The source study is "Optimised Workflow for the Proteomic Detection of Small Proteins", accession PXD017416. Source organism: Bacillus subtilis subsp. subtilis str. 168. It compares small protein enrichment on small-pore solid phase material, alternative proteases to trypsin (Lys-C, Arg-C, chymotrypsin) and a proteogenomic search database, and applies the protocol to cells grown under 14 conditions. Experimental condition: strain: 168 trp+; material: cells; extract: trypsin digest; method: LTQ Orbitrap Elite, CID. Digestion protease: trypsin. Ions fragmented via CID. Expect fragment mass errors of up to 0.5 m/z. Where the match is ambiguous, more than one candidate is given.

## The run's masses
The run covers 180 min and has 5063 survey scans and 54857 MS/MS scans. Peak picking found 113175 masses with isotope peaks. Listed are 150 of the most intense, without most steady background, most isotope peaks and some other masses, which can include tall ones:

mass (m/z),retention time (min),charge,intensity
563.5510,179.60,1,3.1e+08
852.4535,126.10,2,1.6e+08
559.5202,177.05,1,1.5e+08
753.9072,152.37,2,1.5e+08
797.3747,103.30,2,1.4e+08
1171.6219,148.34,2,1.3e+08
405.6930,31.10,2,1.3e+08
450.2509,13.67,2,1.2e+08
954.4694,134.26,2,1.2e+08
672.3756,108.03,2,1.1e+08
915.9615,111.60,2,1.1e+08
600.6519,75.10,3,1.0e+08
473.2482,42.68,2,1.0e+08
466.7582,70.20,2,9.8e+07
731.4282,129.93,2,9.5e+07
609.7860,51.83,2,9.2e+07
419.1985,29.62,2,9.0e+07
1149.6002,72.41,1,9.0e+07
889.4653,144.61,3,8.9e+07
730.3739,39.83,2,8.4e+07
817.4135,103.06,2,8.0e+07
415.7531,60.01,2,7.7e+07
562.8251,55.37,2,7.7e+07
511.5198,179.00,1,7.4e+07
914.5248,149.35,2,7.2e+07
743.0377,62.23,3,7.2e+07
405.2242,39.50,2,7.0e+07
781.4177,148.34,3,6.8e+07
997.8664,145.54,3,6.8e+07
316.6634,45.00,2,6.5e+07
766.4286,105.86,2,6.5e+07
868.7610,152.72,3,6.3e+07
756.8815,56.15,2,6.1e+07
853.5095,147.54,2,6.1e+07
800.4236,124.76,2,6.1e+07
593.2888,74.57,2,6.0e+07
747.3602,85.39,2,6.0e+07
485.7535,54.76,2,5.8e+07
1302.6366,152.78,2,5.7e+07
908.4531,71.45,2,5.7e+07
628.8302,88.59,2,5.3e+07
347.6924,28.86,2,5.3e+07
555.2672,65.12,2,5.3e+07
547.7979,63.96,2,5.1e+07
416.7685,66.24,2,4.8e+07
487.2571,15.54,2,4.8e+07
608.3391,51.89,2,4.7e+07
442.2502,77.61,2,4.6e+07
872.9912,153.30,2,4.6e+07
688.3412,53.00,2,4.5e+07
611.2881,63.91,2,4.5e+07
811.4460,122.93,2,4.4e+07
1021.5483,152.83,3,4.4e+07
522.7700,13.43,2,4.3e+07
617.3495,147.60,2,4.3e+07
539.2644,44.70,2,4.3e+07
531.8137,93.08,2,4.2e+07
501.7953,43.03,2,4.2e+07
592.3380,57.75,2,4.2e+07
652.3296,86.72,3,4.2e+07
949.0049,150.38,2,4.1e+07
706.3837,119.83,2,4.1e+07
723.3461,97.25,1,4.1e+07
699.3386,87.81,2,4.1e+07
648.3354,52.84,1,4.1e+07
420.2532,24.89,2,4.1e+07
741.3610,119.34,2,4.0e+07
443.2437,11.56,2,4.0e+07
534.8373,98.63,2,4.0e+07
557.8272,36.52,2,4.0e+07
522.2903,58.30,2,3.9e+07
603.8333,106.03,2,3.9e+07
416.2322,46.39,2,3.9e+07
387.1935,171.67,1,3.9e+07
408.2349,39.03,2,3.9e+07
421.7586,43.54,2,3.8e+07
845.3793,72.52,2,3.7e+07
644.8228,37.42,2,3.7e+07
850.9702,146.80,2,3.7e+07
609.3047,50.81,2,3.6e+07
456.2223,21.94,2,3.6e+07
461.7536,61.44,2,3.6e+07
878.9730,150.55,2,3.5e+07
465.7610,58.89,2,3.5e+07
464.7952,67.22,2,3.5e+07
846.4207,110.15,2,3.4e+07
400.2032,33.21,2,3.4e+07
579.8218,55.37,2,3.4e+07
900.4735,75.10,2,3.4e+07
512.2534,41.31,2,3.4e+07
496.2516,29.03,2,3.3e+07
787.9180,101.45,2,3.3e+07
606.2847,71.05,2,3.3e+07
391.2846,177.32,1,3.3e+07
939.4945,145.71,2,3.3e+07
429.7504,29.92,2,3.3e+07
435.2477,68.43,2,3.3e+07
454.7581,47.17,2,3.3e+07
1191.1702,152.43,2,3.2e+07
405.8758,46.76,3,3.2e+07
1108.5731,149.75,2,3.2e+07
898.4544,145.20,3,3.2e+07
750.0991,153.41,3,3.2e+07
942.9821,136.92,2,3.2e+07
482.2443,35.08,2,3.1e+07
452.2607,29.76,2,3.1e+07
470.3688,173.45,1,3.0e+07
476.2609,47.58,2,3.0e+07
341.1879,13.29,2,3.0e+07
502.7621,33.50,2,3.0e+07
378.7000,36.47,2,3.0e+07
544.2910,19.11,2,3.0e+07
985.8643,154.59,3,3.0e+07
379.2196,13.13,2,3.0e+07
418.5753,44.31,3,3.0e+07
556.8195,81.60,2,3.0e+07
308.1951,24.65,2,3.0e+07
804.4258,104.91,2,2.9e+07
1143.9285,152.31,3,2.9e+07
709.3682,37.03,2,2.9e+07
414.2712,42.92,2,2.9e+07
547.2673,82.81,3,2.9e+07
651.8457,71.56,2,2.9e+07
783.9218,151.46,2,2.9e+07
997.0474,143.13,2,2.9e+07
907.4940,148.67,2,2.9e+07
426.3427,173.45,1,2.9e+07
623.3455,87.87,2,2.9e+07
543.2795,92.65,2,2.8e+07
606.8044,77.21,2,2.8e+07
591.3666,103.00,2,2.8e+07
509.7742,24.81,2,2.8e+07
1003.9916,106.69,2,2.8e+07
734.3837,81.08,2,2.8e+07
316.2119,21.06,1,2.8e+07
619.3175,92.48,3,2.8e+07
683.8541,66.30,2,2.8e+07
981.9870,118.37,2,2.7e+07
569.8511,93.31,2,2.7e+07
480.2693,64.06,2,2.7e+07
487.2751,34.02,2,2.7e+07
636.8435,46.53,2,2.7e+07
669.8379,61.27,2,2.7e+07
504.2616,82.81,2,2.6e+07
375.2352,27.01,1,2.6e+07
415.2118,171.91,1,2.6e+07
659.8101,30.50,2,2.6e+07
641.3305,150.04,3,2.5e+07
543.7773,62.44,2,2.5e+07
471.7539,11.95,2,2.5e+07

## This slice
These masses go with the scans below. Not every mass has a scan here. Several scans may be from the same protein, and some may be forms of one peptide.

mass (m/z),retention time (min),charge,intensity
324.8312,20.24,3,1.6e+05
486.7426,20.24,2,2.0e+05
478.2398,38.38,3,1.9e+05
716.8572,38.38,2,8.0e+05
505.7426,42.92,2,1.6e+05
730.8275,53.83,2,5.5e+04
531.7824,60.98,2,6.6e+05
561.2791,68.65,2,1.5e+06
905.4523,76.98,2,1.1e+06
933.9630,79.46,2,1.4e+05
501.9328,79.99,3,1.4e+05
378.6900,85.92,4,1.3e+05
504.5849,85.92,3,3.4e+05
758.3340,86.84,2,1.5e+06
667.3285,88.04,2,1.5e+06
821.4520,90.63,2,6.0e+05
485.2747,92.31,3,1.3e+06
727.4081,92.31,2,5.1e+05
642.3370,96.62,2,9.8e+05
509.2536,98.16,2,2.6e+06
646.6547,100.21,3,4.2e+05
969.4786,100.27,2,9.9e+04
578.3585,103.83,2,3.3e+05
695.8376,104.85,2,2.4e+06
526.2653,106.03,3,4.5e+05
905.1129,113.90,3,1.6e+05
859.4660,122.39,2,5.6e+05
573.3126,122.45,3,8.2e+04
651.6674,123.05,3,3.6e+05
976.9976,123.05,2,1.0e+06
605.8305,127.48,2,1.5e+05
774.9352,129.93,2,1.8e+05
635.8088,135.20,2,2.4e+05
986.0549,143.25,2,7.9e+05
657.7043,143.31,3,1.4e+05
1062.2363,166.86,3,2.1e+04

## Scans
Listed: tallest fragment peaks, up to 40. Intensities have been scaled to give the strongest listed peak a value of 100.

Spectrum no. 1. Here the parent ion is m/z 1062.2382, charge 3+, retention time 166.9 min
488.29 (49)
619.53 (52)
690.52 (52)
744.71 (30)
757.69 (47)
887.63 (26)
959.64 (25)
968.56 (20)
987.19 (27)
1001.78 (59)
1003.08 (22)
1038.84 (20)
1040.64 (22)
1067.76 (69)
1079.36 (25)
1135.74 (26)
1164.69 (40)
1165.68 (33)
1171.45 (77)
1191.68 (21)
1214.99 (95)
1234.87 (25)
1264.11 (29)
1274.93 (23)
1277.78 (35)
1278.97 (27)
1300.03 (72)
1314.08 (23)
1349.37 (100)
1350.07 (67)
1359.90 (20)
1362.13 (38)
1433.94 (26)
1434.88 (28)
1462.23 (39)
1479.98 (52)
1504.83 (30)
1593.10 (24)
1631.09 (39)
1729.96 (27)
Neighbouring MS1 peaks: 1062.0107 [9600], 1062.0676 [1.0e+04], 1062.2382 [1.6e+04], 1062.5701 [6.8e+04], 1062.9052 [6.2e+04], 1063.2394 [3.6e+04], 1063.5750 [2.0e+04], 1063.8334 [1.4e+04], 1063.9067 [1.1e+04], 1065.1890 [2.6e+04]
Putative peptide: DFTDIGGYVVPLPGANAALTALIASGIVPQPF [60%]
Source protein: Ribosomal RNA small subunit methyltransferase I (rsmI, P37544), if the peptide is right
Peak labels: b28++ = 1349.37, b25++ = 1214.99, b24++ = 1171.45, b27++ = 1300.03, b10 = 1067.76, y4 = 488.29, y7 = 757.69, b11 = 1164.69, b30++ = 1462.23, b12 = 1277.78, b11 M+1 = 1165.68, b12 M+1 = 1278.97, b20++ = 987.19, b23++ = 1135.74, b22++ = 1079.36, y13 = 1314.08, b9 = 968.56

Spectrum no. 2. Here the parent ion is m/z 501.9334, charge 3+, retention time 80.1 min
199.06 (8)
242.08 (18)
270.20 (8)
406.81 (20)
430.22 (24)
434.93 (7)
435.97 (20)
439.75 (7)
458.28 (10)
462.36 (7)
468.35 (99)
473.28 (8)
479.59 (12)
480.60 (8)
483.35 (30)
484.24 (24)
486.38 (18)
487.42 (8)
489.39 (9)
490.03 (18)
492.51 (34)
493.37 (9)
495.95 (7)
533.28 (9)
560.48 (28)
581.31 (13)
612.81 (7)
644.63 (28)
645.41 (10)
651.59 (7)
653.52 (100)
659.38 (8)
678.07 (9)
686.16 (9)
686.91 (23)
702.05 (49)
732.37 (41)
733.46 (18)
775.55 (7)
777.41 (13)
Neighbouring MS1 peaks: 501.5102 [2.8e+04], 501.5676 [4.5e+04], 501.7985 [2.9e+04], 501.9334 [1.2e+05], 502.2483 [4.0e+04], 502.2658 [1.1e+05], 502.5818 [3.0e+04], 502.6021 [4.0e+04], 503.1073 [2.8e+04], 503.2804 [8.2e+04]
Putative peptide: TPWTLKDETVWK [99%]
Source protein: Immunity protein SdpI (sdpI, O32241)
Peak labels: y10++ = 653.52, y11+++ or b4-H2O = 468.35, y11++ = 702.05, y9++ = 560.48, b8++ or b4 = 486.38, b5-H2O = 581.31, y6 = 777.41, a4 = 458.28, y4 = 533.28, b2 = 199.06, precursor-H2O+++ = 495.95

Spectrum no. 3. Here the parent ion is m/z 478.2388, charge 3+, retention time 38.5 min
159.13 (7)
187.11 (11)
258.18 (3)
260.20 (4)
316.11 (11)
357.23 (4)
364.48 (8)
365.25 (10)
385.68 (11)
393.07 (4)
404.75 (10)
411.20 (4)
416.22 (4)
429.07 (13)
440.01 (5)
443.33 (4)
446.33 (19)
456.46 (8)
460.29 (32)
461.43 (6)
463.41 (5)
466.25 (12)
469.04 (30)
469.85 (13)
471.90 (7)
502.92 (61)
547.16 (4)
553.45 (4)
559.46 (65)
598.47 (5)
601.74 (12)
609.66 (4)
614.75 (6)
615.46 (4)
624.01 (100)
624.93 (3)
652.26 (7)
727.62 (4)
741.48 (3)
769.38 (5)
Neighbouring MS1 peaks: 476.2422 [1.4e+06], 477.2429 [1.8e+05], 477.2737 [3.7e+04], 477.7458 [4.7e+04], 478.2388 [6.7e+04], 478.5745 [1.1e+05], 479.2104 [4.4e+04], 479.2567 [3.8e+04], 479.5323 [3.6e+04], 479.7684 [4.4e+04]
Putative peptide: DAEIIYGHNATTK [90%]
Source protein: Mannose-6-phosphate isomerase ManA (manA, O31646)
Peak labels: y11++ = 624.01, y10++ = 559.46, y9++ = 502.92, y8++ = 446.33, b4 = 429.07, b2 = 187.11, b3 = 316.11, y7++ = 364.48, a2 = 159.13, b4-H2O = 411.20

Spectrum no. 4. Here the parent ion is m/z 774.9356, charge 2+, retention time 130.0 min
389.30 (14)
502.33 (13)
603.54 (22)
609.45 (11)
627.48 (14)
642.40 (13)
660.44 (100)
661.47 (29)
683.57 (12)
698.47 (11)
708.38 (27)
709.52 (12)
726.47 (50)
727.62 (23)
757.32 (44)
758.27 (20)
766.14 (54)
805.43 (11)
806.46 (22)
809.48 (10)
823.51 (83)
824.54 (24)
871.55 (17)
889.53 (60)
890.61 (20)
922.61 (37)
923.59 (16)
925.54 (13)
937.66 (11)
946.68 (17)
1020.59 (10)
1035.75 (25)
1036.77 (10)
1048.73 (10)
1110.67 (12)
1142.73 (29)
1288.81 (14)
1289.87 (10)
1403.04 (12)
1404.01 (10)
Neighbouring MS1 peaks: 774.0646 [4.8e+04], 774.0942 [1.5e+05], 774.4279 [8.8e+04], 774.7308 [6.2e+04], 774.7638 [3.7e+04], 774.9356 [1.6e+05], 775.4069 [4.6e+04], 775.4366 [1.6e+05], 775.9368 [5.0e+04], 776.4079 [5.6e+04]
Putative peptide: GLLTELVYGTLQNK [99%]
Source protein: Probable ribosomal RNA small subunit methyltransferase B (rsmB, P94464)
Peak labels: y6 = 660.44, y7 = 823.51, b8 = 889.53, precursor-H2O++ = 766.14, b7 = 726.47, y8 = 922.61, b11-H2O = 1142.73, y6 M+1 = 661.47, y9 = 1035.75, y7 M+1 = 824.54, b7 M+1 = 727.62, y5 = 603.54, y7-NH3 = 806.46, b8 M+1 = 890.61, b8-H2O = 871.55, b9 = 946.68, y8 M+1 = 923.59, b12 = 1288.81, y3 = 389.30, b6 = 627.48, y4 = 502.33, y6-H2O = 642.40, y7-H2O = 805.43, b6-H2O = 609.45, b12 M+1 = 1289.87, y9 M+1 = 1036.77

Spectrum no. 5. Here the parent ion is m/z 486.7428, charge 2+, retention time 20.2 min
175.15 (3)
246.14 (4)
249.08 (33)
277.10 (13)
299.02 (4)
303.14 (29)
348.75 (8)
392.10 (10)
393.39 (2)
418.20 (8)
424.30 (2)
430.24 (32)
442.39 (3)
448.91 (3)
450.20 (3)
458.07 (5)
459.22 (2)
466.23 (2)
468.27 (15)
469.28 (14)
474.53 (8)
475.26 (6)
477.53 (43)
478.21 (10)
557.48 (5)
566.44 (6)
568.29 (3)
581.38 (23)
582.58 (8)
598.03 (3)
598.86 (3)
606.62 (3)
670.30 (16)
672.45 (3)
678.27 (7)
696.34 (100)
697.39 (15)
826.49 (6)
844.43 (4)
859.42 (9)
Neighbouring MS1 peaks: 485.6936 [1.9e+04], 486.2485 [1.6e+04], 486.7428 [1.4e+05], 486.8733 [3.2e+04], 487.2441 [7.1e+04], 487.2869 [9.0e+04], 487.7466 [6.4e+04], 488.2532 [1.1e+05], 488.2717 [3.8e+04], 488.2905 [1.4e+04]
Putative peptide: LYDYDRK [99%]
Source protein: Mannose-6-phosphate isomerase ManA (manA, O31646)
Peak labels: y5 = 696.34, precursor-H2O++ = 477.53, a2 = 249.08, y6++ = 430.24, y2 = 303.14, y4 = 581.38, b5 = 670.30, y5 M+1 = 697.39, b2 = 277.10, b3 = 392.10, y6 = 859.42, y5++ = 348.75, y3 = 418.20, y5-H2O = 678.27, b6 = 826.49

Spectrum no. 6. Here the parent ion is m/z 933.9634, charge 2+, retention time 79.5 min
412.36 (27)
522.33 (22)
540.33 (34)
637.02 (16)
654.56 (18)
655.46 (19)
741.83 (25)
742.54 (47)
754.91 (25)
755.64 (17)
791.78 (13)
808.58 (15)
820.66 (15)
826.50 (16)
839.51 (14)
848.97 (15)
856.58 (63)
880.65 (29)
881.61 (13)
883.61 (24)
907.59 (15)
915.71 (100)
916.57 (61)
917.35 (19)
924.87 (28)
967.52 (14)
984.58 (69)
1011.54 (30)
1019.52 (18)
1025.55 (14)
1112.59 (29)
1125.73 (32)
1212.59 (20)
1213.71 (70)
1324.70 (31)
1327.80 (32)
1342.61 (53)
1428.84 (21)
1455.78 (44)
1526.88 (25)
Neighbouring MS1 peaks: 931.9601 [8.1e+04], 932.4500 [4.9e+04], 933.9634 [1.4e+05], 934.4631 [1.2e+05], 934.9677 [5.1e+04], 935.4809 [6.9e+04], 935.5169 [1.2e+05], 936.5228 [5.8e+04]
Putative peptide: (+57.02)-GILALETQQNSDTTYR [70%]
Source protein: Mannose-6-phosphate isomerase ManA (manA, O31646), if the peptide is right
Peak labels: y10 = 1213.71, y8 = 984.58, y7 = 856.58, y11 = 1342.61, y6 = 742.54, y12 = 1455.78, y4 = 540.33, b10 = 1125.73, b12 = 1327.80, b9 = 1011.54, y9 = 1112.59, precursor-H2O++ = 924.87, b4 = 412.36, y13 = 1526.88, b8 = 883.61, y4-H2O = 522.33, b13 = 1428.84, y5 = 655.46, b6 = 654.56, b7 = 755.64, y14++ = 820.66, y8-NH3 = 967.52, y7-NH3 = 839.51

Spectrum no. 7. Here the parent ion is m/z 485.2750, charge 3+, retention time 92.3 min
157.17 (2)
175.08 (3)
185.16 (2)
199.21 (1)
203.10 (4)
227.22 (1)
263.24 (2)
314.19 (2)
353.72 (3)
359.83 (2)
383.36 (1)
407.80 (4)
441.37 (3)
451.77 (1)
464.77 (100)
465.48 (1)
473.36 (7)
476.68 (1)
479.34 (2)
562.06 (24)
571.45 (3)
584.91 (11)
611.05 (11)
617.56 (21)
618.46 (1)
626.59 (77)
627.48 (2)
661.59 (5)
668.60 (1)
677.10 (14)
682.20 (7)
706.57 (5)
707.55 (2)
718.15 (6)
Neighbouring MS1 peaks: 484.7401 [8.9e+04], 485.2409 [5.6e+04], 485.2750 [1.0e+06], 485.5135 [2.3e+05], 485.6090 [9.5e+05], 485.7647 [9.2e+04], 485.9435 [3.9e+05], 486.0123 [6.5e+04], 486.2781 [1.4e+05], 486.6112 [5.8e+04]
Putative peptide: TTEPLFFKPVFK [90%]
Source protein: Mannose-6-phosphate isomerase ManA (manA, O31646)
Peak labels: y10++ = 626.59, y9++ = 562.06, y10-H2O++ = 617.56, y11++ = 677.10, y4-NH3 = 473.36, b2 = 203.10, a2 = 175.08, b2-H2O = 185.16

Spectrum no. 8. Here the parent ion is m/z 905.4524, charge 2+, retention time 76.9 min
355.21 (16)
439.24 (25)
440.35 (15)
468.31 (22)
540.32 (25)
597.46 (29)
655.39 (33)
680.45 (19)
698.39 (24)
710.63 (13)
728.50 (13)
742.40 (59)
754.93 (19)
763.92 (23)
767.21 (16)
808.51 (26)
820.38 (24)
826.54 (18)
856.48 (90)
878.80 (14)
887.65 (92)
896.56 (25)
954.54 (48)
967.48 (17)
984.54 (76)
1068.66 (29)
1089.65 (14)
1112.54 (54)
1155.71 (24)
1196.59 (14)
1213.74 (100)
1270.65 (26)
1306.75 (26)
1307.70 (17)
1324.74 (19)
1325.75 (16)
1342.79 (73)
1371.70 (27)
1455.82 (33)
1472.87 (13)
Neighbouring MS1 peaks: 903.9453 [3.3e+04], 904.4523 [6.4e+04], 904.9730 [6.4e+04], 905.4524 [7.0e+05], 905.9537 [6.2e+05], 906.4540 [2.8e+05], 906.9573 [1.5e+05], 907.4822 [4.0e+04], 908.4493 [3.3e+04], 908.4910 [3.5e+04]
Putative peptide: GILALETQQNSDTTYR [99%]
Source protein: Mannose-6-phosphate isomerase ManA (manA, O31646)
Peak labels: y10 = 1213.74, y7 = 856.48, y8 = 984.54, y11 = 1342.79, y6 = 742.40, y9 = 1112.54, b9 = 954.54, y12 = 1455.82, y5 = 655.39, b6 = 597.46, b10 = 1068.66, b13 = 1371.70, b8-H2O = 808.51, b12 = 1270.65, precursor-H2O++ = 896.56, y4 = 540.32, y3 = 439.24, b11 = 1155.71, y14++ = 820.38, b7 = 698.39, y13++ = 763.92, b5 = 468.31, b7-H2O = 680.45, y13-H2O++ = 754.93, y11-H2O = 1324.74, b8 = 826.54, y8-NH3 = 967.48, b4 = 355.21, y11-H2O M+1 = 1325.75, y10-NH3 = 1196.59, b14 = 1472.87, y12++ = 728.50

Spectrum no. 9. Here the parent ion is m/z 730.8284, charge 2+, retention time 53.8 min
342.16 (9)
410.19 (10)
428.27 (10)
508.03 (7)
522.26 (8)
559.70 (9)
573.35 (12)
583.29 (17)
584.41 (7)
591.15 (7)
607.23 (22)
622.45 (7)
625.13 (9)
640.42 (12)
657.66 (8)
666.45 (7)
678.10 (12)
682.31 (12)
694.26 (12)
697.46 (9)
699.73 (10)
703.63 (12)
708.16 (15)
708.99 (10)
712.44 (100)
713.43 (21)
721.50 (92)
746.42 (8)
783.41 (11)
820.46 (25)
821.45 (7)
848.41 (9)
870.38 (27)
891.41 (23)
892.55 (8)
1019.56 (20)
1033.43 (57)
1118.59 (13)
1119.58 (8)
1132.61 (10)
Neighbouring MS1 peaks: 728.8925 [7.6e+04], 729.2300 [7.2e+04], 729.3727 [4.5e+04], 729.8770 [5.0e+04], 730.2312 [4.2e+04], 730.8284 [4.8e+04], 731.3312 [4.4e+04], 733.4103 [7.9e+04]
Putative peptide: GGTLVYSTC(+57.02)TMDR [99%]
Source protein: Probable ribosomal RNA small subunit methyltransferase B (rsmB, P94464)
Peak labels: precursor-H2O++ = 721.50, y8 = 1033.43, y7 = 870.38, b6-H2O = 573.35, y5 = 682.31, y6 = 783.41, y9 = 1132.61, b5-H2O = 410.19, b5 = 428.27, y4 = 522.26

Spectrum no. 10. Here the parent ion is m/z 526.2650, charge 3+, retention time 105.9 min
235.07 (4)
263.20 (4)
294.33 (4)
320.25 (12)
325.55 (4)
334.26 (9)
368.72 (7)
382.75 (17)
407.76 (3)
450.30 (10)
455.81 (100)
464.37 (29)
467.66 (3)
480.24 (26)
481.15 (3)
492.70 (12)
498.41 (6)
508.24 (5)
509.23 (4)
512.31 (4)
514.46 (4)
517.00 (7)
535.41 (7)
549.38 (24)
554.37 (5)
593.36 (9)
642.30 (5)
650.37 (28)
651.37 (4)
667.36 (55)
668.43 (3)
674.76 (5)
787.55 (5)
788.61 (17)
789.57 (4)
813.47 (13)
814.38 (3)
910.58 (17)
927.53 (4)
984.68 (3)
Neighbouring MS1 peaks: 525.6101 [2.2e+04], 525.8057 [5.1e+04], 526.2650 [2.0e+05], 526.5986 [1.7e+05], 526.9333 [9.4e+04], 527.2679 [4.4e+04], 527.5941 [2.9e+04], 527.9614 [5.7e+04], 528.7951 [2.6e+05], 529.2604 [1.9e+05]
Putative peptide: GDHMLLPYGLGEFK [99%]
Source protein: Mannose-6-phosphate isomerase ManA (manA, O31646)
Peak labels: y8++ = 455.81, b6 = 667.36, b8++ = 464.37, y6 = 650.37, y4 = 480.24, b10++ = 549.38, y8 = 910.58, b7++ = 382.75, y7 = 813.47, b9++ = 492.70, b6++ = 334.26, y5 = 593.36, b12++ = 642.30, b5 = 554.37, b8 = 927.53, y9++ = 512.31, y6 M+1 = 651.37, y2 = 294.33, y7 M+1 = 814.38, y4 M+1 = 481.15, b6 M+1 = 668.43

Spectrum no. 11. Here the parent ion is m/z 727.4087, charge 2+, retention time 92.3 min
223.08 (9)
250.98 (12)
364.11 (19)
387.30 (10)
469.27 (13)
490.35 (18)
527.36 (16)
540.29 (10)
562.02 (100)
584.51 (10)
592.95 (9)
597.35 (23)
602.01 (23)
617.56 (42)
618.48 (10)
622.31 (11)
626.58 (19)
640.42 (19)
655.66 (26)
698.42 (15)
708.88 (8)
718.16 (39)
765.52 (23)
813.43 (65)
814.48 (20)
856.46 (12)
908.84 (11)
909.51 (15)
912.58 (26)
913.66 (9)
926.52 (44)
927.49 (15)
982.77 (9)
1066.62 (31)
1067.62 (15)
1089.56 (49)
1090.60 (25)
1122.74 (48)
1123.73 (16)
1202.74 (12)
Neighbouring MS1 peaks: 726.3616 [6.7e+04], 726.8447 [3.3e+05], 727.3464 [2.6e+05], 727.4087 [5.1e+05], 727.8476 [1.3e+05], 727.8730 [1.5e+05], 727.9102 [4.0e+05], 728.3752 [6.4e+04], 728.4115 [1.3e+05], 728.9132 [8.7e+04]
Putative peptide: TTEPLFFKPVFK [99%]
Source protein: Mannose-6-phosphate isomerase ManA (manA, O31646)
Peak labels: y9++ = 562.02, y9 = 1122.74, y10-H2O++ = 617.56, precursor-H2O++ = 718.16, y7 = 912.58, y6 = 765.52, y10++ = 626.58, y4 = 490.35, y9 M+1 = 1123.73, y7 M+1 = 913.66

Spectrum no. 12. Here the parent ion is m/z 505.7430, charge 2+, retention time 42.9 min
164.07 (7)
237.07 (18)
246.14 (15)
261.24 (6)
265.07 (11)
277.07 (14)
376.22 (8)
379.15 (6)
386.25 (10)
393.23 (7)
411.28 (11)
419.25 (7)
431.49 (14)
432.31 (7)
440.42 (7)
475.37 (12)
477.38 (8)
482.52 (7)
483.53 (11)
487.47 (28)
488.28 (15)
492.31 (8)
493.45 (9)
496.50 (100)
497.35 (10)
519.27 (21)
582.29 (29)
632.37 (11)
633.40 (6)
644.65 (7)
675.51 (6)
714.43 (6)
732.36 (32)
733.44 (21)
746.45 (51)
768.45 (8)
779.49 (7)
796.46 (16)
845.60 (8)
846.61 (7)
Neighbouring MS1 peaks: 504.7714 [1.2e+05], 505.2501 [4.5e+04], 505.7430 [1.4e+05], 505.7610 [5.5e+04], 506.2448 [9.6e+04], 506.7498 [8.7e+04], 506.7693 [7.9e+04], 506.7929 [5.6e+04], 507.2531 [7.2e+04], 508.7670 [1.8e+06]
Putative peptide: YTNLENEK [55%]
Source protein: Glycosyltransferase family 2 protein (SC09_contig4orf00788, A0A0D1KBW2), if the peptide is right
Peak labels: precursor-H2O++ = 496.50, y6 = 746.45, y4 = 519.27, a2 = 237.07, y5 = 632.37, b2 = 265.07, b4 = 492.31, b3 = 379.15

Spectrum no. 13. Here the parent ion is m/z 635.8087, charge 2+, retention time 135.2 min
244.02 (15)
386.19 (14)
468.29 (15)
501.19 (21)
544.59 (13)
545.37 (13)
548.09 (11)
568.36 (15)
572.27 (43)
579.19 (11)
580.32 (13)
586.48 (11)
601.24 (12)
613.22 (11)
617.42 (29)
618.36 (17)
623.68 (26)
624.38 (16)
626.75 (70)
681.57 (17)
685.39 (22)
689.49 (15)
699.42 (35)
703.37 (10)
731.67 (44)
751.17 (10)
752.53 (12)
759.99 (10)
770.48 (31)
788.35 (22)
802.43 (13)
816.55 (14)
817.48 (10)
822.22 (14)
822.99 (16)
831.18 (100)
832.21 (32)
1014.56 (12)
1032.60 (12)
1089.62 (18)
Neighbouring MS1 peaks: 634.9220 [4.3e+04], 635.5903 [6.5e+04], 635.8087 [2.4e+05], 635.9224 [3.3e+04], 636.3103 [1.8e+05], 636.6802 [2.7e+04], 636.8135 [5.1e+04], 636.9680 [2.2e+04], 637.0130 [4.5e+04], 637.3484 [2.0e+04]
Putative peptide: IWGGTALADFGY [99%]
Source protein: Mannose-6-phosphate isomerase ManA (manA, O31646)
Peak labels: precursor-H2O++ = 626.75, y5 = 572.27, b7 = 699.42, b8 = 770.48, y6 = 685.39, y4 = 501.19, b11 = 1089.62, b6-H2O = 568.36, y3 = 386.19, b8-H2O = 752.53, b10-H2O = 1014.56, b10 = 1032.60, b6 = 586.48

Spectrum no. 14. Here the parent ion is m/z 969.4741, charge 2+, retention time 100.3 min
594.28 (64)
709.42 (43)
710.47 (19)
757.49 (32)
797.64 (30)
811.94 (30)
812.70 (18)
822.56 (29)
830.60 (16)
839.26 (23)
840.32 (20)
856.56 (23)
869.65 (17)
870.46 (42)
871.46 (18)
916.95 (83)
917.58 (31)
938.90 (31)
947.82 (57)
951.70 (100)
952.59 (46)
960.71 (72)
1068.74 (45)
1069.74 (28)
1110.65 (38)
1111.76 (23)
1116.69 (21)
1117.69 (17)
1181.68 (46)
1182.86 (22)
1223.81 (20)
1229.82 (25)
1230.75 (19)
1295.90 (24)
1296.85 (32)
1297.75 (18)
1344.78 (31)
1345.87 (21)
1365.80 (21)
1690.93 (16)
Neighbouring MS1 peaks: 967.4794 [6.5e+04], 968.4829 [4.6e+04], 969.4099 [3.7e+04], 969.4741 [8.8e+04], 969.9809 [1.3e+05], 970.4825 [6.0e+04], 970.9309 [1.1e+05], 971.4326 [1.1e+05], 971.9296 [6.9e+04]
Putative peptide: FIEDHDLVFIDSGTTTK [99%]
Source protein: HTH-type transcriptional regulator IolR (iolR, P46337)
Peak labels: precursor-H2O++ = 960.71, y6 = 594.28, y11 = 1181.68, y10 = 1068.74, y7 = 709.42, b7 = 870.46, b6 = 757.49, y12 = 1296.85, b11 = 1344.78, y8 = 822.56, y10 M+1 = 1069.74, b10 = 1229.82, y11 M+1 = 1182.86, b9 = 1116.69, b11 M+1 = 1345.87, y7 M+1 = 710.47, b10 M+1 = 1230.75, b7 M+1 = 871.46, y12 M+1 = 1297.75, b9 M+1 = 1117.69, y15-H2O++ = 830.60, b15 = 1690.93

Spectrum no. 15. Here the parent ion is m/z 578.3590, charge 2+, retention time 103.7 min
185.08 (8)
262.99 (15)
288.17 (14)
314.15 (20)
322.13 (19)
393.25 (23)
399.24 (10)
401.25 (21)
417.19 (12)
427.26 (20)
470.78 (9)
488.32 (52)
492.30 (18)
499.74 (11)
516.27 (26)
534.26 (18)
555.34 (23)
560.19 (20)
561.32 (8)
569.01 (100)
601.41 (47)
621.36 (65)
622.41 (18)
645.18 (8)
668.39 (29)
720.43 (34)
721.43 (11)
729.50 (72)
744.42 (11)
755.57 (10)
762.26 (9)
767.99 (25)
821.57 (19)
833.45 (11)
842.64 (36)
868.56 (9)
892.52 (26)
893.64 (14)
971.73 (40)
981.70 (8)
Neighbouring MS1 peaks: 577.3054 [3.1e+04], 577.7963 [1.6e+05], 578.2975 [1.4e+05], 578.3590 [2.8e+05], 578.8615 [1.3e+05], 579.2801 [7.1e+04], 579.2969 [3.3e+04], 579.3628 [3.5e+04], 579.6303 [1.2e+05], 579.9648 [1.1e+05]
Putative peptide: LAEIQLSILR [99%]
Source protein: Probable ribosomal RNA small subunit methyltransferase B (rsmB, P94464)
Peak labels: precursor-H2O++ = 569.01, y6 = 729.50, y4 = 488.32, y5 = 601.41, y8 = 971.73, y7 = 842.64, b6 = 668.39, b5 = 555.34, y3 = 401.25, b3 = 314.15, b4 = 427.26, y2 = 288.17, b7 = 755.57, a4 = 399.24, b8 = 868.56, b9 = 981.70, b2 = 185.08

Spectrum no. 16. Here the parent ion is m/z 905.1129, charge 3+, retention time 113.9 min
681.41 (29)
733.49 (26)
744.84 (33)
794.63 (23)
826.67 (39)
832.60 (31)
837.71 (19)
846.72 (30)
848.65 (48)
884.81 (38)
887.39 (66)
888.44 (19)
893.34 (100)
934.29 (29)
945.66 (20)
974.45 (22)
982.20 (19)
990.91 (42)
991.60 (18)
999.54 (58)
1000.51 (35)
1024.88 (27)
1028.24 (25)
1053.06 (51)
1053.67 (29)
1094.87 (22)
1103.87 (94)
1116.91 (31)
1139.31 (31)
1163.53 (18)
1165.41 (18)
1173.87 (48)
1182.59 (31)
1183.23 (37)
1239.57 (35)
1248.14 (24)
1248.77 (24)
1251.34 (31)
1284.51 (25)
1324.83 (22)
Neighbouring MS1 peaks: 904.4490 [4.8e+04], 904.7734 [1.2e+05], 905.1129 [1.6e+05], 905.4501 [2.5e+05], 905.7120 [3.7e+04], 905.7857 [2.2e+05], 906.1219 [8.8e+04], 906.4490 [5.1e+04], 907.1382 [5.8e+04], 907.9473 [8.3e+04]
Putative peptide: AFMSATGTTLTHGLTNSDLLEYEIK [90%]
Source protein: HTH-type transcriptional regulator IolR (iolR, P46337)
Peak labels: y20++ = 1103.87, y19++ = 1053.06, y23+++ = 832.60, y21++ = 1139.31, y22++ = 1182.59, b17++ = 846.72, y5 = 681.41, y18++ = 1024.88, b24++ = 1284.51, y23++ = 1248.14, y6 or b16-NH3++ = 794.63, y11 = 1324.83, y17++ = 974.45, b22++ = 1163.53

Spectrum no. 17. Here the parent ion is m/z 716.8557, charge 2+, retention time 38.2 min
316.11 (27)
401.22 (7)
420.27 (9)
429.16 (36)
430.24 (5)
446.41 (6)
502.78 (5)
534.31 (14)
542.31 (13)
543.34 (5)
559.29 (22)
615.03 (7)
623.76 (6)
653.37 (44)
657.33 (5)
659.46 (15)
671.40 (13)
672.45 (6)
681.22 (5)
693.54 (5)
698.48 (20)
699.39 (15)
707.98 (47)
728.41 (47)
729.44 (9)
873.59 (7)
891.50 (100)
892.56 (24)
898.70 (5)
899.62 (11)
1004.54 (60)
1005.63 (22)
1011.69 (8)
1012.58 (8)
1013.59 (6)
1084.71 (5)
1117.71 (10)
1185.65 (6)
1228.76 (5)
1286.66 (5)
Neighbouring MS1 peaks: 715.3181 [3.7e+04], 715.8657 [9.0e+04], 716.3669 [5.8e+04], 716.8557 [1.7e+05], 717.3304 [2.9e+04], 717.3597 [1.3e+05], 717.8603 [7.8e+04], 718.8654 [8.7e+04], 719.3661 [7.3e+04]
The same neutral mass as scan 3, in a different charge state and at about the same time. Recurring here: that scan's b3, b4, y8++, y9++, y10++ and y11++.
Putative peptide: DAEIIYGHNATTK [99%]
Source protein: Mannose-6-phosphate isomerase ManA (manA, O31646)
Peak labels: y8 = 891.50, y9 = 1004.54, precursor-H2O++ = 707.98, y7 = 728.41, y6-H2O = 653.37, b4 = 429.16, b3 = 316.11, y8 M+1 = 892.56, y10++ = 559.29, y9 M+1 = 1005.63, y12++ = 659.46, y5 = 534.31, b5 = 542.31, y6 = 671.40, b8 = 899.62, y10 = 1117.71, y4 = 420.27, y7 M+1 = 729.44, a4 = 401.22, y8-H2O = 873.59, y11-H2O++ = 615.03, y11++ = 623.76, y6 M+1 = 672.45, b11 = 1185.65, y8++ = 446.41, b10 = 1084.71, b12 = 1286.66, y9++ = 502.78, y11-H2O = 1228.76, b5 M+1 = 543.34, b4 M+1 = 430.24

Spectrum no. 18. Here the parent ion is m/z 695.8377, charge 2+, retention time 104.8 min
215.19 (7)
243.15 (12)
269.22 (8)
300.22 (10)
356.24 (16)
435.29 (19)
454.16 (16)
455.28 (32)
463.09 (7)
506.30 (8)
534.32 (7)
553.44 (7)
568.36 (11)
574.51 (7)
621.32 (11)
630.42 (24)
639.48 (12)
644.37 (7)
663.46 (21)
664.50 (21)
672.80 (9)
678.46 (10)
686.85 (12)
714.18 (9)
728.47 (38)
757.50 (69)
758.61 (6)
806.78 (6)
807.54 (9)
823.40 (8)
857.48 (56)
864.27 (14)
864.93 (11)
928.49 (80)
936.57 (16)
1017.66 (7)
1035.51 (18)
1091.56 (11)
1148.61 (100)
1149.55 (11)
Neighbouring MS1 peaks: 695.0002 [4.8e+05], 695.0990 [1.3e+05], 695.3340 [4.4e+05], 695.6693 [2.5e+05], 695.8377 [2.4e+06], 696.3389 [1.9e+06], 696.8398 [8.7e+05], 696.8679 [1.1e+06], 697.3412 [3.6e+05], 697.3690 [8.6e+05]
Putative peptide: LEGYAEC(+57.02)IVSHL [99%]
Source protein: Mannose-6-phosphate isomerase ManA (manA, O31646)
Peak labels: y10 = 1148.61, y8 = 928.49, y7 = 857.48, y6 = 728.47, y4 = 455.28, b11++ or y11-H2O++ = 630.42, b6 = 663.46, a4 = 435.29, b9 = 1035.51, b8 = 936.57, y3 = 356.24, precursor-H2O++ = 686.85, y11++ = 639.48, b2 = 243.15, y5 = 568.36, y9 = 1091.56, y10 M+1 = 1149.55, b3 = 300.22, a5 = 506.30, y2 = 269.22, b7 = 823.40, b4 = 463.09, a2 = 215.19, b9-H2O = 1017.66, b5 = 534.32

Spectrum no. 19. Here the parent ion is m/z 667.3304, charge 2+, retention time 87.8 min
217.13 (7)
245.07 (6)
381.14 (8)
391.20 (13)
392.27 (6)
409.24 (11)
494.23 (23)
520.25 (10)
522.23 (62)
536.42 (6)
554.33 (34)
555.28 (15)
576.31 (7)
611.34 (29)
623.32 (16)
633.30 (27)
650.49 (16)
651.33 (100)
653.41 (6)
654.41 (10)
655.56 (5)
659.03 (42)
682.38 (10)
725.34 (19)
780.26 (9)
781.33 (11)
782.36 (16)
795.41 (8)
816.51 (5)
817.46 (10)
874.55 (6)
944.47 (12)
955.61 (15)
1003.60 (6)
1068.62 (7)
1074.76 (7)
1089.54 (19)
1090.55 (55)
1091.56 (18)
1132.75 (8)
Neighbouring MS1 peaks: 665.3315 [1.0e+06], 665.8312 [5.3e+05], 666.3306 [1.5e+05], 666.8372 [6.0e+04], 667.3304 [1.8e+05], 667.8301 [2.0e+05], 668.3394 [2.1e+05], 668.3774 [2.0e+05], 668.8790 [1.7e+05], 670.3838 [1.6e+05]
Putative peptide: MISGEYVYPFK [99%]
Source protein: Mannose-6-phosphate isomerase ManA (manA, O31646)
Peak labels: y4 = 554.33, y9 = 1089.54, y4 M+1 = 555.28, y3 = 391.20, b7 = 780.26, a2 = 217.13, b2 = 245.07, y5 = 653.41, y6 = 816.51

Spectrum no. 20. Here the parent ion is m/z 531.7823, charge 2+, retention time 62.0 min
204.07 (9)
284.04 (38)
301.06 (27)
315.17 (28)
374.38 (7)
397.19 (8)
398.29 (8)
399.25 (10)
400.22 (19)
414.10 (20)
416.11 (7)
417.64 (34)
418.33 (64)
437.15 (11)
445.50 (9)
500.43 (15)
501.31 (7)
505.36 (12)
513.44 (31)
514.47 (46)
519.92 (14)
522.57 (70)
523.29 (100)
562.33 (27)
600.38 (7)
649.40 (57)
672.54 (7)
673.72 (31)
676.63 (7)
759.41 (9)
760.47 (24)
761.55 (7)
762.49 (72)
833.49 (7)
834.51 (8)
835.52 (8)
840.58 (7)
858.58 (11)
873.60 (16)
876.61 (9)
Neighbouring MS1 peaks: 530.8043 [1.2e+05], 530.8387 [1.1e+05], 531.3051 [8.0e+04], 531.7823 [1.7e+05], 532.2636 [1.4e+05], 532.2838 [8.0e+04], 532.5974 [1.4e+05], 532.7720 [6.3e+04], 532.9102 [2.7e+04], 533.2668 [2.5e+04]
Putative peptide: WNLSGSASLK [99%]
Source protein: Mannose-6-phosphate isomerase ManA (manA, O31646)
Peak labels: y8 = 762.49, precursor-H2O++ = 522.57, y4 = 418.33, y7 = 649.40, y6 = 562.33, b2 = 301.06, y4-H2O = 400.22, y5 = 505.36, y9-H2O = 858.58, y9 = 876.61, b3-NH3 = 397.19, b4 = 501.31

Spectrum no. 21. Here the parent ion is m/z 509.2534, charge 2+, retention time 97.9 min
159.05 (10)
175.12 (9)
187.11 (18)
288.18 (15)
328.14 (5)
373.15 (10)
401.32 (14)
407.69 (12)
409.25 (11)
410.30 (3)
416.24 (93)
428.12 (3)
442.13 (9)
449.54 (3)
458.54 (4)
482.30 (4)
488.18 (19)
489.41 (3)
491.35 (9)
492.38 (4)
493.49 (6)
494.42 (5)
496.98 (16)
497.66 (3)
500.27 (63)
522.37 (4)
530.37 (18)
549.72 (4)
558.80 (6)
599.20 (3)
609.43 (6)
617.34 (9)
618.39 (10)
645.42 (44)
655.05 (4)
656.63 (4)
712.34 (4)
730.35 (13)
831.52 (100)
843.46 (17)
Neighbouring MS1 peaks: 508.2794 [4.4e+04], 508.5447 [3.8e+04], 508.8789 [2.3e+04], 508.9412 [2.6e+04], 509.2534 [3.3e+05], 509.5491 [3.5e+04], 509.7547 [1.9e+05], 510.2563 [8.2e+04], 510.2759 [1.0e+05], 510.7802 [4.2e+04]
Putative peptide: GEWDELLR [99%]
Source protein: Mannose-6-phosphate isomerase ManA (manA, O31646)
Peak labels: y6 = 831.52, y6++ = 416.24, precursor-H2O++ = 500.27, y5 = 645.42, b4 = 488.18, b2 = 187.11, y4 = 530.37, b7 = 843.46, y2 = 288.18, y3 = 401.32, b6 = 730.35, b3 = 373.15, y1 = 175.12, b5 = 617.34, b6-H2O = 712.34, b5-H2O = 599.20

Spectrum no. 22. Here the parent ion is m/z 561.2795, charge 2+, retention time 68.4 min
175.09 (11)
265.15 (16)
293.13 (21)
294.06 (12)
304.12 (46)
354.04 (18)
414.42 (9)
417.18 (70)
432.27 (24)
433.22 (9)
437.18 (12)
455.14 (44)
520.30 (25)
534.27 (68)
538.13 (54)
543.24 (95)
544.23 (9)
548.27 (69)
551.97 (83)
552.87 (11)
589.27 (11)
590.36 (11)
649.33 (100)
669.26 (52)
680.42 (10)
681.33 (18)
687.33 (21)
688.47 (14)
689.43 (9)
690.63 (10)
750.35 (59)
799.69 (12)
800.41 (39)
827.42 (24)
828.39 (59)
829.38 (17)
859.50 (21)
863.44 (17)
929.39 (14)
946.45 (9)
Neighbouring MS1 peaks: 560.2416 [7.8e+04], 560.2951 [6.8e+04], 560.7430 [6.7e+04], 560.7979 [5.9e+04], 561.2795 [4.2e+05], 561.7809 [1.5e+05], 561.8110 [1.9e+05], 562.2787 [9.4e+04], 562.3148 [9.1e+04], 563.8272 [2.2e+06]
Putative peptide: EELTTMIER [99%]
Source protein: Mannose-6-phosphate isomerase ManA (manA, O31646)
Peak labels: y5 = 649.33, precursor-H2O++ = 551.97, y3 = 417.18, y4 = 548.27, y6 = 750.35, y2 = 304.12, b7-H2O = 800.41, y7++ = 432.27, b6-H2O = 687.33, y7 = 863.44, b8-H2O = 929.39, y1 = 175.09

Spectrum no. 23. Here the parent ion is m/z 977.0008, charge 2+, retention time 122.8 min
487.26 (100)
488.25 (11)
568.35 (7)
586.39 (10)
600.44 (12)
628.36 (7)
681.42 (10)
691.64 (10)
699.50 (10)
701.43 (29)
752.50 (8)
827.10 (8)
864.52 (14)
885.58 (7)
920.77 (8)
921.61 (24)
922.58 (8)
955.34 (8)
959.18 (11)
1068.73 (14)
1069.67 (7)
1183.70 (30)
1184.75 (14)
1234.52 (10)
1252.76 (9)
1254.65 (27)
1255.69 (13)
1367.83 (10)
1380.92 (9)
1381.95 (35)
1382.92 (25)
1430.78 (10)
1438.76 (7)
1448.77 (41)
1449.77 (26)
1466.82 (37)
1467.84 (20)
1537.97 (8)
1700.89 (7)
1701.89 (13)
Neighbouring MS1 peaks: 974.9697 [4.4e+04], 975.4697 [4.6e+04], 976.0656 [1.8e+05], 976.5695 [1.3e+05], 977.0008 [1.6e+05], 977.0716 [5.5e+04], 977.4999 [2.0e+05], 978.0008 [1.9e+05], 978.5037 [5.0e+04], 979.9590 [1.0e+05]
Relative to scan 13, this peptide measures about 682.38 Da heavier. The peaks in common include scan 13's b6 and b7. Shifted by that mass: that scan's y3 to 1068.73 (y9 here), y4 to 1183.70 (y10 here), y5 to 1254.65 (y11 here), y6 to 1367.83 (y12 here).
Putative peptide: IWGGTALADFGYTIPSQR [99%]
Source protein: Mannose-6-phosphate isomerase ManA (manA, O31646)
Peak labels: y4 = 487.26, b14-H2O = 1448.77, b14 = 1466.82, y10 = 1183.70, y6 = 701.43, y11 = 1254.65, b14-H2O M+1 = 1449.77, y8 = 921.61, b14 M+1 = 1467.84, y9 = 1068.73, y7 = 864.52, y10 M+1 = 1184.75, y11 M+1 = 1255.69, y5 = 600.44, y4 M+1 = 488.25, b6 = 586.39, b7-H2O = 681.42, y12 = 1367.83, b7 = 699.50, b12 = 1252.76, y8 M+1 = 922.58, y17++ = 920.77, b8-H2O = 752.50, b6-H2O = 568.35, y9 M+1 = 1069.67, b9 = 885.58

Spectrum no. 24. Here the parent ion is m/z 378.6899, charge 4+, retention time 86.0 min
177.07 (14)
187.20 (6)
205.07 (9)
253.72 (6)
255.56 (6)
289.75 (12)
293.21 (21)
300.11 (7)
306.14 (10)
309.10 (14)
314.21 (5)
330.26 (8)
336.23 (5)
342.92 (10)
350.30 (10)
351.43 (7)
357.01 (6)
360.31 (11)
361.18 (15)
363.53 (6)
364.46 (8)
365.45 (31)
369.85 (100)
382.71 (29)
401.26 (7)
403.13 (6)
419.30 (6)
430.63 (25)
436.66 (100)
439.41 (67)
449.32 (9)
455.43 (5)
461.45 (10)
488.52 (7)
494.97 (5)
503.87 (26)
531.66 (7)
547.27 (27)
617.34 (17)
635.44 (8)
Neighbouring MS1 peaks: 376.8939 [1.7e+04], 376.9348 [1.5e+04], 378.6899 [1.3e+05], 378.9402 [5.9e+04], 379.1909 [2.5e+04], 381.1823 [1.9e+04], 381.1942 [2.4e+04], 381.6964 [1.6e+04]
Putative peptide: GFTLSELWEHHR [99%]
Source protein: Mannose-6-phosphate isomerase ManA (manA, O31646)
Peak labels: y10+++ = 436.66, y6++ = 439.41, y8+++ = 365.45, y5++ = 382.71, y8++ = 547.27, y7++ = 503.87, b6-H2O = 617.34, a2 = 177.07, y4++ = 289.75, b3 = 306.14, y3 = 449.32, b2 = 205.07, b6 = 635.44, b4-H2O = 401.26, b2-H2O = 187.20, b4 = 419.30

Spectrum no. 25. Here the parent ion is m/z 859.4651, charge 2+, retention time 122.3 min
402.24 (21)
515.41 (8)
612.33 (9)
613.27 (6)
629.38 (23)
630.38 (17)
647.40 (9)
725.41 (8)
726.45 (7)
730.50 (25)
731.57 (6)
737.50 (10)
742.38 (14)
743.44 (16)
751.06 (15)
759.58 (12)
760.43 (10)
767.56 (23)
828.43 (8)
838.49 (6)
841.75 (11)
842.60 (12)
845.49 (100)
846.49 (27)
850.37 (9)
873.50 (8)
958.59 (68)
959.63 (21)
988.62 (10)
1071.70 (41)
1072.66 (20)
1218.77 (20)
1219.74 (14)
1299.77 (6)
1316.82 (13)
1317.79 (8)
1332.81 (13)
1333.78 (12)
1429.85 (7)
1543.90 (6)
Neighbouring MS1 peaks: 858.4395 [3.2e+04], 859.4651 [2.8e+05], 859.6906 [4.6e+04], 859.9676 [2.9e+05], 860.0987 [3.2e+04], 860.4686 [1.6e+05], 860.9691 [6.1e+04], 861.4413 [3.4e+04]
Putative peptide: SLGQNFLIDTNILNR [99%]
Source protein: Ribosomal RNA small subunit methyltransferase A (rsmA, P37468)
Peak labels: y7 = 845.49, y8 = 958.59, y9 = 1071.70, y7 M+1 = 846.49, y6 = 730.50, b6-H2O or y5 = 629.38, y3 = 402.24, y8 M+1 = 959.63, y9 M+1 = 1072.66, y10 = 1218.77, b7-NH3 = 743.44, y10 M+1 = 1219.74, b7-H2O = 742.38, b12 = 1316.82, y11 = 1332.81, y13++ = 759.58, y11 M+1 = 1333.78, b9 = 988.62, y5-NH3 = 612.33, precursor-H2O++ = 850.37, b6 = 647.40, b12 M+1 = 1317.79, y7-NH3 = 828.43, b8 = 873.50, y4 = 515.41, b13 = 1429.85, y6 M+1 = 731.57, b14 = 1543.90, b12-NH3 = 1299.77

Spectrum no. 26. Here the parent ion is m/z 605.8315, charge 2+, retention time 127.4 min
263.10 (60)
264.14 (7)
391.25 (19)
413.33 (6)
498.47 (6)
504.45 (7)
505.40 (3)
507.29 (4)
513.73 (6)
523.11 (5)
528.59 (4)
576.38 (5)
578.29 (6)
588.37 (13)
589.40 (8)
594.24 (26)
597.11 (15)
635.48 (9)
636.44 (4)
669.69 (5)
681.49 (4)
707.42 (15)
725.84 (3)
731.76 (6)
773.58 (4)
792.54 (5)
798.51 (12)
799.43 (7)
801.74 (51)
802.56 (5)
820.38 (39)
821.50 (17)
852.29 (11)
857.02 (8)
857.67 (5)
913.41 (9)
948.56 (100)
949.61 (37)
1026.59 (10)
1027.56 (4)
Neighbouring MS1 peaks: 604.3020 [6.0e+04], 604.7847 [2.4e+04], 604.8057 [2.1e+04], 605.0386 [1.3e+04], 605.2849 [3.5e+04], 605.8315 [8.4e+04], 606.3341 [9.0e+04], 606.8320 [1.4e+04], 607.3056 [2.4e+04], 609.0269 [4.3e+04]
Putative peptide: IALDYMLKPF [99%]
Source protein: Probable ribosomal RNA small subunit methyltransferase B (rsmB, P94464)
Peak labels: b8 = 948.56, y2 = 263.10, b7 = 820.38, b8 M+1 = 949.61, y3 = 391.25, b7 M+1 = 821.50, precursor-H2O++ = 597.11, b6 = 707.42, y6 = 798.51, y8 = 1026.59, y5 = 635.48, y7 = 913.41, y4 = 504.45, y6 M+1 = 799.43, b4 = 413.33, y8++ = 513.73, b5 = 576.38, a7 = 792.54, y5 M+1 = 636.44

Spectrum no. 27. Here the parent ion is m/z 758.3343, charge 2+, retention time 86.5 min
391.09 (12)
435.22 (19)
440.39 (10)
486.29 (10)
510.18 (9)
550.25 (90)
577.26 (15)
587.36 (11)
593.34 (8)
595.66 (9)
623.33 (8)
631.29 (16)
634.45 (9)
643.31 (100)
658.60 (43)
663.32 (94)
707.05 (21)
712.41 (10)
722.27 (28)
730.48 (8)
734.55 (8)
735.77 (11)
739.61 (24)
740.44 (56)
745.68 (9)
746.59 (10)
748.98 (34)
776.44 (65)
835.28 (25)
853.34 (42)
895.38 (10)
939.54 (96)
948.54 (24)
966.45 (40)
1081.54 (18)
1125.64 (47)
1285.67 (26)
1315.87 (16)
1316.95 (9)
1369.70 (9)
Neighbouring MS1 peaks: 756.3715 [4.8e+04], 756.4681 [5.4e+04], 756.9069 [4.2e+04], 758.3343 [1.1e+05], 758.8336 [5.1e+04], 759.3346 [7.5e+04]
Putative peptide: TEC(+57.02)WYIIDC(+57.02)QK [99%]
Source protein: Mannose-6-phosphate isomerase ManA (manA, O31646)
Peak labels: y9++ = 643.31, y7 = 939.54, y5 = 663.32, y4 = 550.25, y6 = 776.44, b5 = 740.44, y8 = 1125.64, b6 = 853.34, b7 = 966.45, precursor-H2O++ = 748.98, b5-H2O = 722.27, y9 = 1285.67, b7-H2O = 948.54, y3 = 435.22, b8 = 1081.54, b4 = 577.26, b3 = 391.09, y9-H2O++ = 634.45, b10 = 1369.70

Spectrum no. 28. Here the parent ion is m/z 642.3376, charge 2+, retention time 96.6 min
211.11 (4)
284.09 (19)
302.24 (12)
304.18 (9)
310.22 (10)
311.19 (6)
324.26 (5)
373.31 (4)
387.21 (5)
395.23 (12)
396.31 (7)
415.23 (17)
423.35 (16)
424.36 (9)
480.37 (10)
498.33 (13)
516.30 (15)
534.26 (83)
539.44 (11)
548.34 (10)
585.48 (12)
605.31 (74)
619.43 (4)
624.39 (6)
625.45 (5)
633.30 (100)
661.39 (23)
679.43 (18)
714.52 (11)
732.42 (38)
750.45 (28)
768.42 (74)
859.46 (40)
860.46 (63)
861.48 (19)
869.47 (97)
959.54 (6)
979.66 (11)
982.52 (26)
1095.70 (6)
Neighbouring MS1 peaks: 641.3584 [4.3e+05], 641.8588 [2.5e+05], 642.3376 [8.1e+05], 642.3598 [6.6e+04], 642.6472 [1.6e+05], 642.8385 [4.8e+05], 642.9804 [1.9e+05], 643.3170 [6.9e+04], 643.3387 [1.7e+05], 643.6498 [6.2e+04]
Putative peptide: STLLTYAPFDR [99%]
Source protein: HTH-type transcriptional regulator IolR (iolR, P46337)
Peak labels: precursor-H2O++ = 633.30, y7 = 869.47, y4 = 534.26, y5 = 605.31, y6 = 768.42, b7-H2O = 732.42, b7 = 750.45, y8 = 982.52, b6-H2O = 661.39, b3-H2O = 284.09, b6 = 679.43, b4 = 415.23, b5 = 516.30, b5-H2O = 498.33, b3 = 302.24, y9-H2O++ = 539.44, y9++ = 548.34, y9 = 1095.70, a4 = 387.21

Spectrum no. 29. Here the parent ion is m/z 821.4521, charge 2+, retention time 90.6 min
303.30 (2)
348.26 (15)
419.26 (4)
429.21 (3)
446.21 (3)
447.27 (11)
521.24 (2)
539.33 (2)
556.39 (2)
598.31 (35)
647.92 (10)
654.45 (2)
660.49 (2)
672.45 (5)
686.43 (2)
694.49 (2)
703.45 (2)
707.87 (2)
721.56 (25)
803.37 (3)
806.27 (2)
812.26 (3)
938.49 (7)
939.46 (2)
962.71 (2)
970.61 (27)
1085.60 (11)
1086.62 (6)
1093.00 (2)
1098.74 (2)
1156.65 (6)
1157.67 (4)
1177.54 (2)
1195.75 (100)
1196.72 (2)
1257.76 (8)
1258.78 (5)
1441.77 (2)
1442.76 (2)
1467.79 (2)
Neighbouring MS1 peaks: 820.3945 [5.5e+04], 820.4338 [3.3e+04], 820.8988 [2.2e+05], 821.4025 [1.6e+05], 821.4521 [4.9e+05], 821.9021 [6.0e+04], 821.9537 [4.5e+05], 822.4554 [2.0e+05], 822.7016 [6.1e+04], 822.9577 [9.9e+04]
Putative peptide: TVFVPQPNVDSAVIR [99%]
Source protein: Ribosomal RNA small subunit methyltransferase A (rsmA, P37468)
Peak labels: y11 = 1195.75, y11++ = 598.31, y9 = 970.61, y13++ = 721.56, b3 = 348.26, b4 = 447.27, y12++ = 647.92, a11 = 1156.65, b6 = 672.45, a4 = 419.26, b4-H2O = 429.21, b6-H2O = 654.45, y6 = 660.49, y13 = 1441.77, b14 = 1467.79, y11 M+1 = 1196.72, y13 M+1 = 1442.76

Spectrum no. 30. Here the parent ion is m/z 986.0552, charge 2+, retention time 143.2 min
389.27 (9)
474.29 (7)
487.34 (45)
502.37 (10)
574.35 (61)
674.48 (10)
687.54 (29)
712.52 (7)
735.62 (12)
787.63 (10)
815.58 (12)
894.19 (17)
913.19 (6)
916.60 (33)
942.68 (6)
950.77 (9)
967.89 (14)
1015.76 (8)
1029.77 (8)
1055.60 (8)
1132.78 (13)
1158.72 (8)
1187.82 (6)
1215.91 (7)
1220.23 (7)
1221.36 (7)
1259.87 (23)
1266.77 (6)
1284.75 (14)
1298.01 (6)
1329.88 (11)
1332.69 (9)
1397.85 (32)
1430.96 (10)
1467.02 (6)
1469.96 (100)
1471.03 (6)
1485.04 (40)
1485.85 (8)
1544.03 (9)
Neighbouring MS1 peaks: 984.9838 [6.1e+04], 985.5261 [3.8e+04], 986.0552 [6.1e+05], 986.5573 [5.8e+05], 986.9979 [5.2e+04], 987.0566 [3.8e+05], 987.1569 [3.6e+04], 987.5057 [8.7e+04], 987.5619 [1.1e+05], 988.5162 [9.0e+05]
Putative peptide: AILGFPITEITQLSPGASR [90%]
Peak labels: y14 = 1469.96, y6 = 574.35, y5 = 487.34, b14 = 1485.04, y9 = 916.60, b13 = 1397.85, y7 = 687.54, y12 = 1259.87, y17++ = 894.19, b12 = 1284.75, y14++ = 735.62, y8 = 815.58, b5 = 502.37, y18++ = 950.77, y11 = 1158.72, b10 = 1055.60, y10 = 1029.77, b14 M+1 = 1485.85, a5 = 474.29, b7 = 712.52, b12-H2O = 1266.77, b9 = 942.68, y14 M+1 = 1471.03, b14-H2O = 1467.02

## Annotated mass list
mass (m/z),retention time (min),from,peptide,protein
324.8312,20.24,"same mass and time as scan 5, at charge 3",LYDYDRK,manA
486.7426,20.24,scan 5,LYDYDRK,manA
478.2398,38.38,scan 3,DAEIIYGHNATTK,manA
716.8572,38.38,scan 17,DAEIIYGHNATTK,manA
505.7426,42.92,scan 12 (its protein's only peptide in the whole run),YTNLENEK (uncertain),"Glycosyltransferase family 2 protein (A0A0D1KBW2), if the peptide is right (rests on one peptide)"
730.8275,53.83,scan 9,GGTLVYSTC(+57.02)TMDR,rsmB
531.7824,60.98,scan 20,WNLSGSASLK,manA
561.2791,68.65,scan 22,EELTTMIER,manA
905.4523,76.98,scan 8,GILALETQQNSDTTYR,manA
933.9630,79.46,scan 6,(+57.02)-GILALETQQNSDTTYR (uncertain),"manA, if the peptide is right"
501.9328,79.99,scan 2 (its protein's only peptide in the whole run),TPWTLKDETVWK,sdpI (rests on one peptide)
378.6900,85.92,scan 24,GFTLSELWEHHR,manA
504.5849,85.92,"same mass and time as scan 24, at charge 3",GFTLSELWEHHR,manA
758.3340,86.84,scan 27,TEC(+57.02)WYIIDC(+57.02)QK,manA
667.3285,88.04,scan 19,MISGEYVYPFK,manA
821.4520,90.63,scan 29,TVFVPQPNVDSAVIR,rsmA
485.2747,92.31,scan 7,TTEPLFFKPVFK,manA
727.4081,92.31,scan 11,TTEPLFFKPVFK,manA
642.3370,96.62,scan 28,STLLTYAPFDR,iolR
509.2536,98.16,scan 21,GEWDELLR,manA
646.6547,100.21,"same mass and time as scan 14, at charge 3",FIEDHDLVFIDSGTTTK,iolR
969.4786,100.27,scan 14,FIEDHDLVFIDSGTTTK,iolR
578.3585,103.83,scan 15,LAEIQLSILR,rsmB
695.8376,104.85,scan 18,LEGYAEC(+57.02)IVSHL,manA
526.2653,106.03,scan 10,GDHMLLPYGLGEFK,manA
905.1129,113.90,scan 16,AFMSATGTTLTHGLTNSDLLEYEIK,iolR
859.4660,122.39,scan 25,SLGQNFLIDTNILNR,rsmA
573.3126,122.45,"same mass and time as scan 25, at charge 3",SLGQNFLIDTNILNR,rsmA
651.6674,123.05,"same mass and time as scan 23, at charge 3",IWGGTALADFGYTIPSQR,manA
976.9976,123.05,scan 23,IWGGTALADFGYTIPSQR,manA
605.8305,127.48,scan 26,IALDYMLKPF,rsmB
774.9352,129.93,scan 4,GLLTELVYGTLQNK,rsmB
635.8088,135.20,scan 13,IWGGTALADFGY,manA
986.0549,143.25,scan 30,AILGFPITEITQLSPGASR,-
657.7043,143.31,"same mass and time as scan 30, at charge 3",AILGFPITEITQLSPGASR,-
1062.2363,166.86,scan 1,DFTDIGGYVVPLPGANAALTALIASGIVPQPF (uncertain),"rsmI, if the peptide is right"

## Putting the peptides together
- Scans 3, 5, 7, 8, 10, 11, 13, 17, 18, 19, 20, 21, 22, 23, 24 and 27: 14 peptides of Mannose-6-phosphate isomerase ManA (manA, O31646). These scans cover residues 2-13, 16-33, 57-68, 114-154, 177-199, 252-261, 278-288 and 290-315 of its 315 residues. Scan 6 may belong here too.
- Scans 4, 9, 15 and 26: 4 peptides of Probable ribosomal RNA small subunit methyltransferase B (rsmB, P94464). These scans cover residues 43-66, 356-365 and 374-386 of its 447 residues.
- Scans 14, 16 and 28: 3 peptides of HTH-type transcriptional regulator IolR (iolR, P46337). These scans cover residues 87-103, 167-191 and 213-223 of its 251 residues.
- Scans 25 and 29: 2 peptides of Ribosomal RNA small subunit methyltransferase A (rsmA, P37468). These scans cover residues 25-39 and 193-207 of its 292 residues.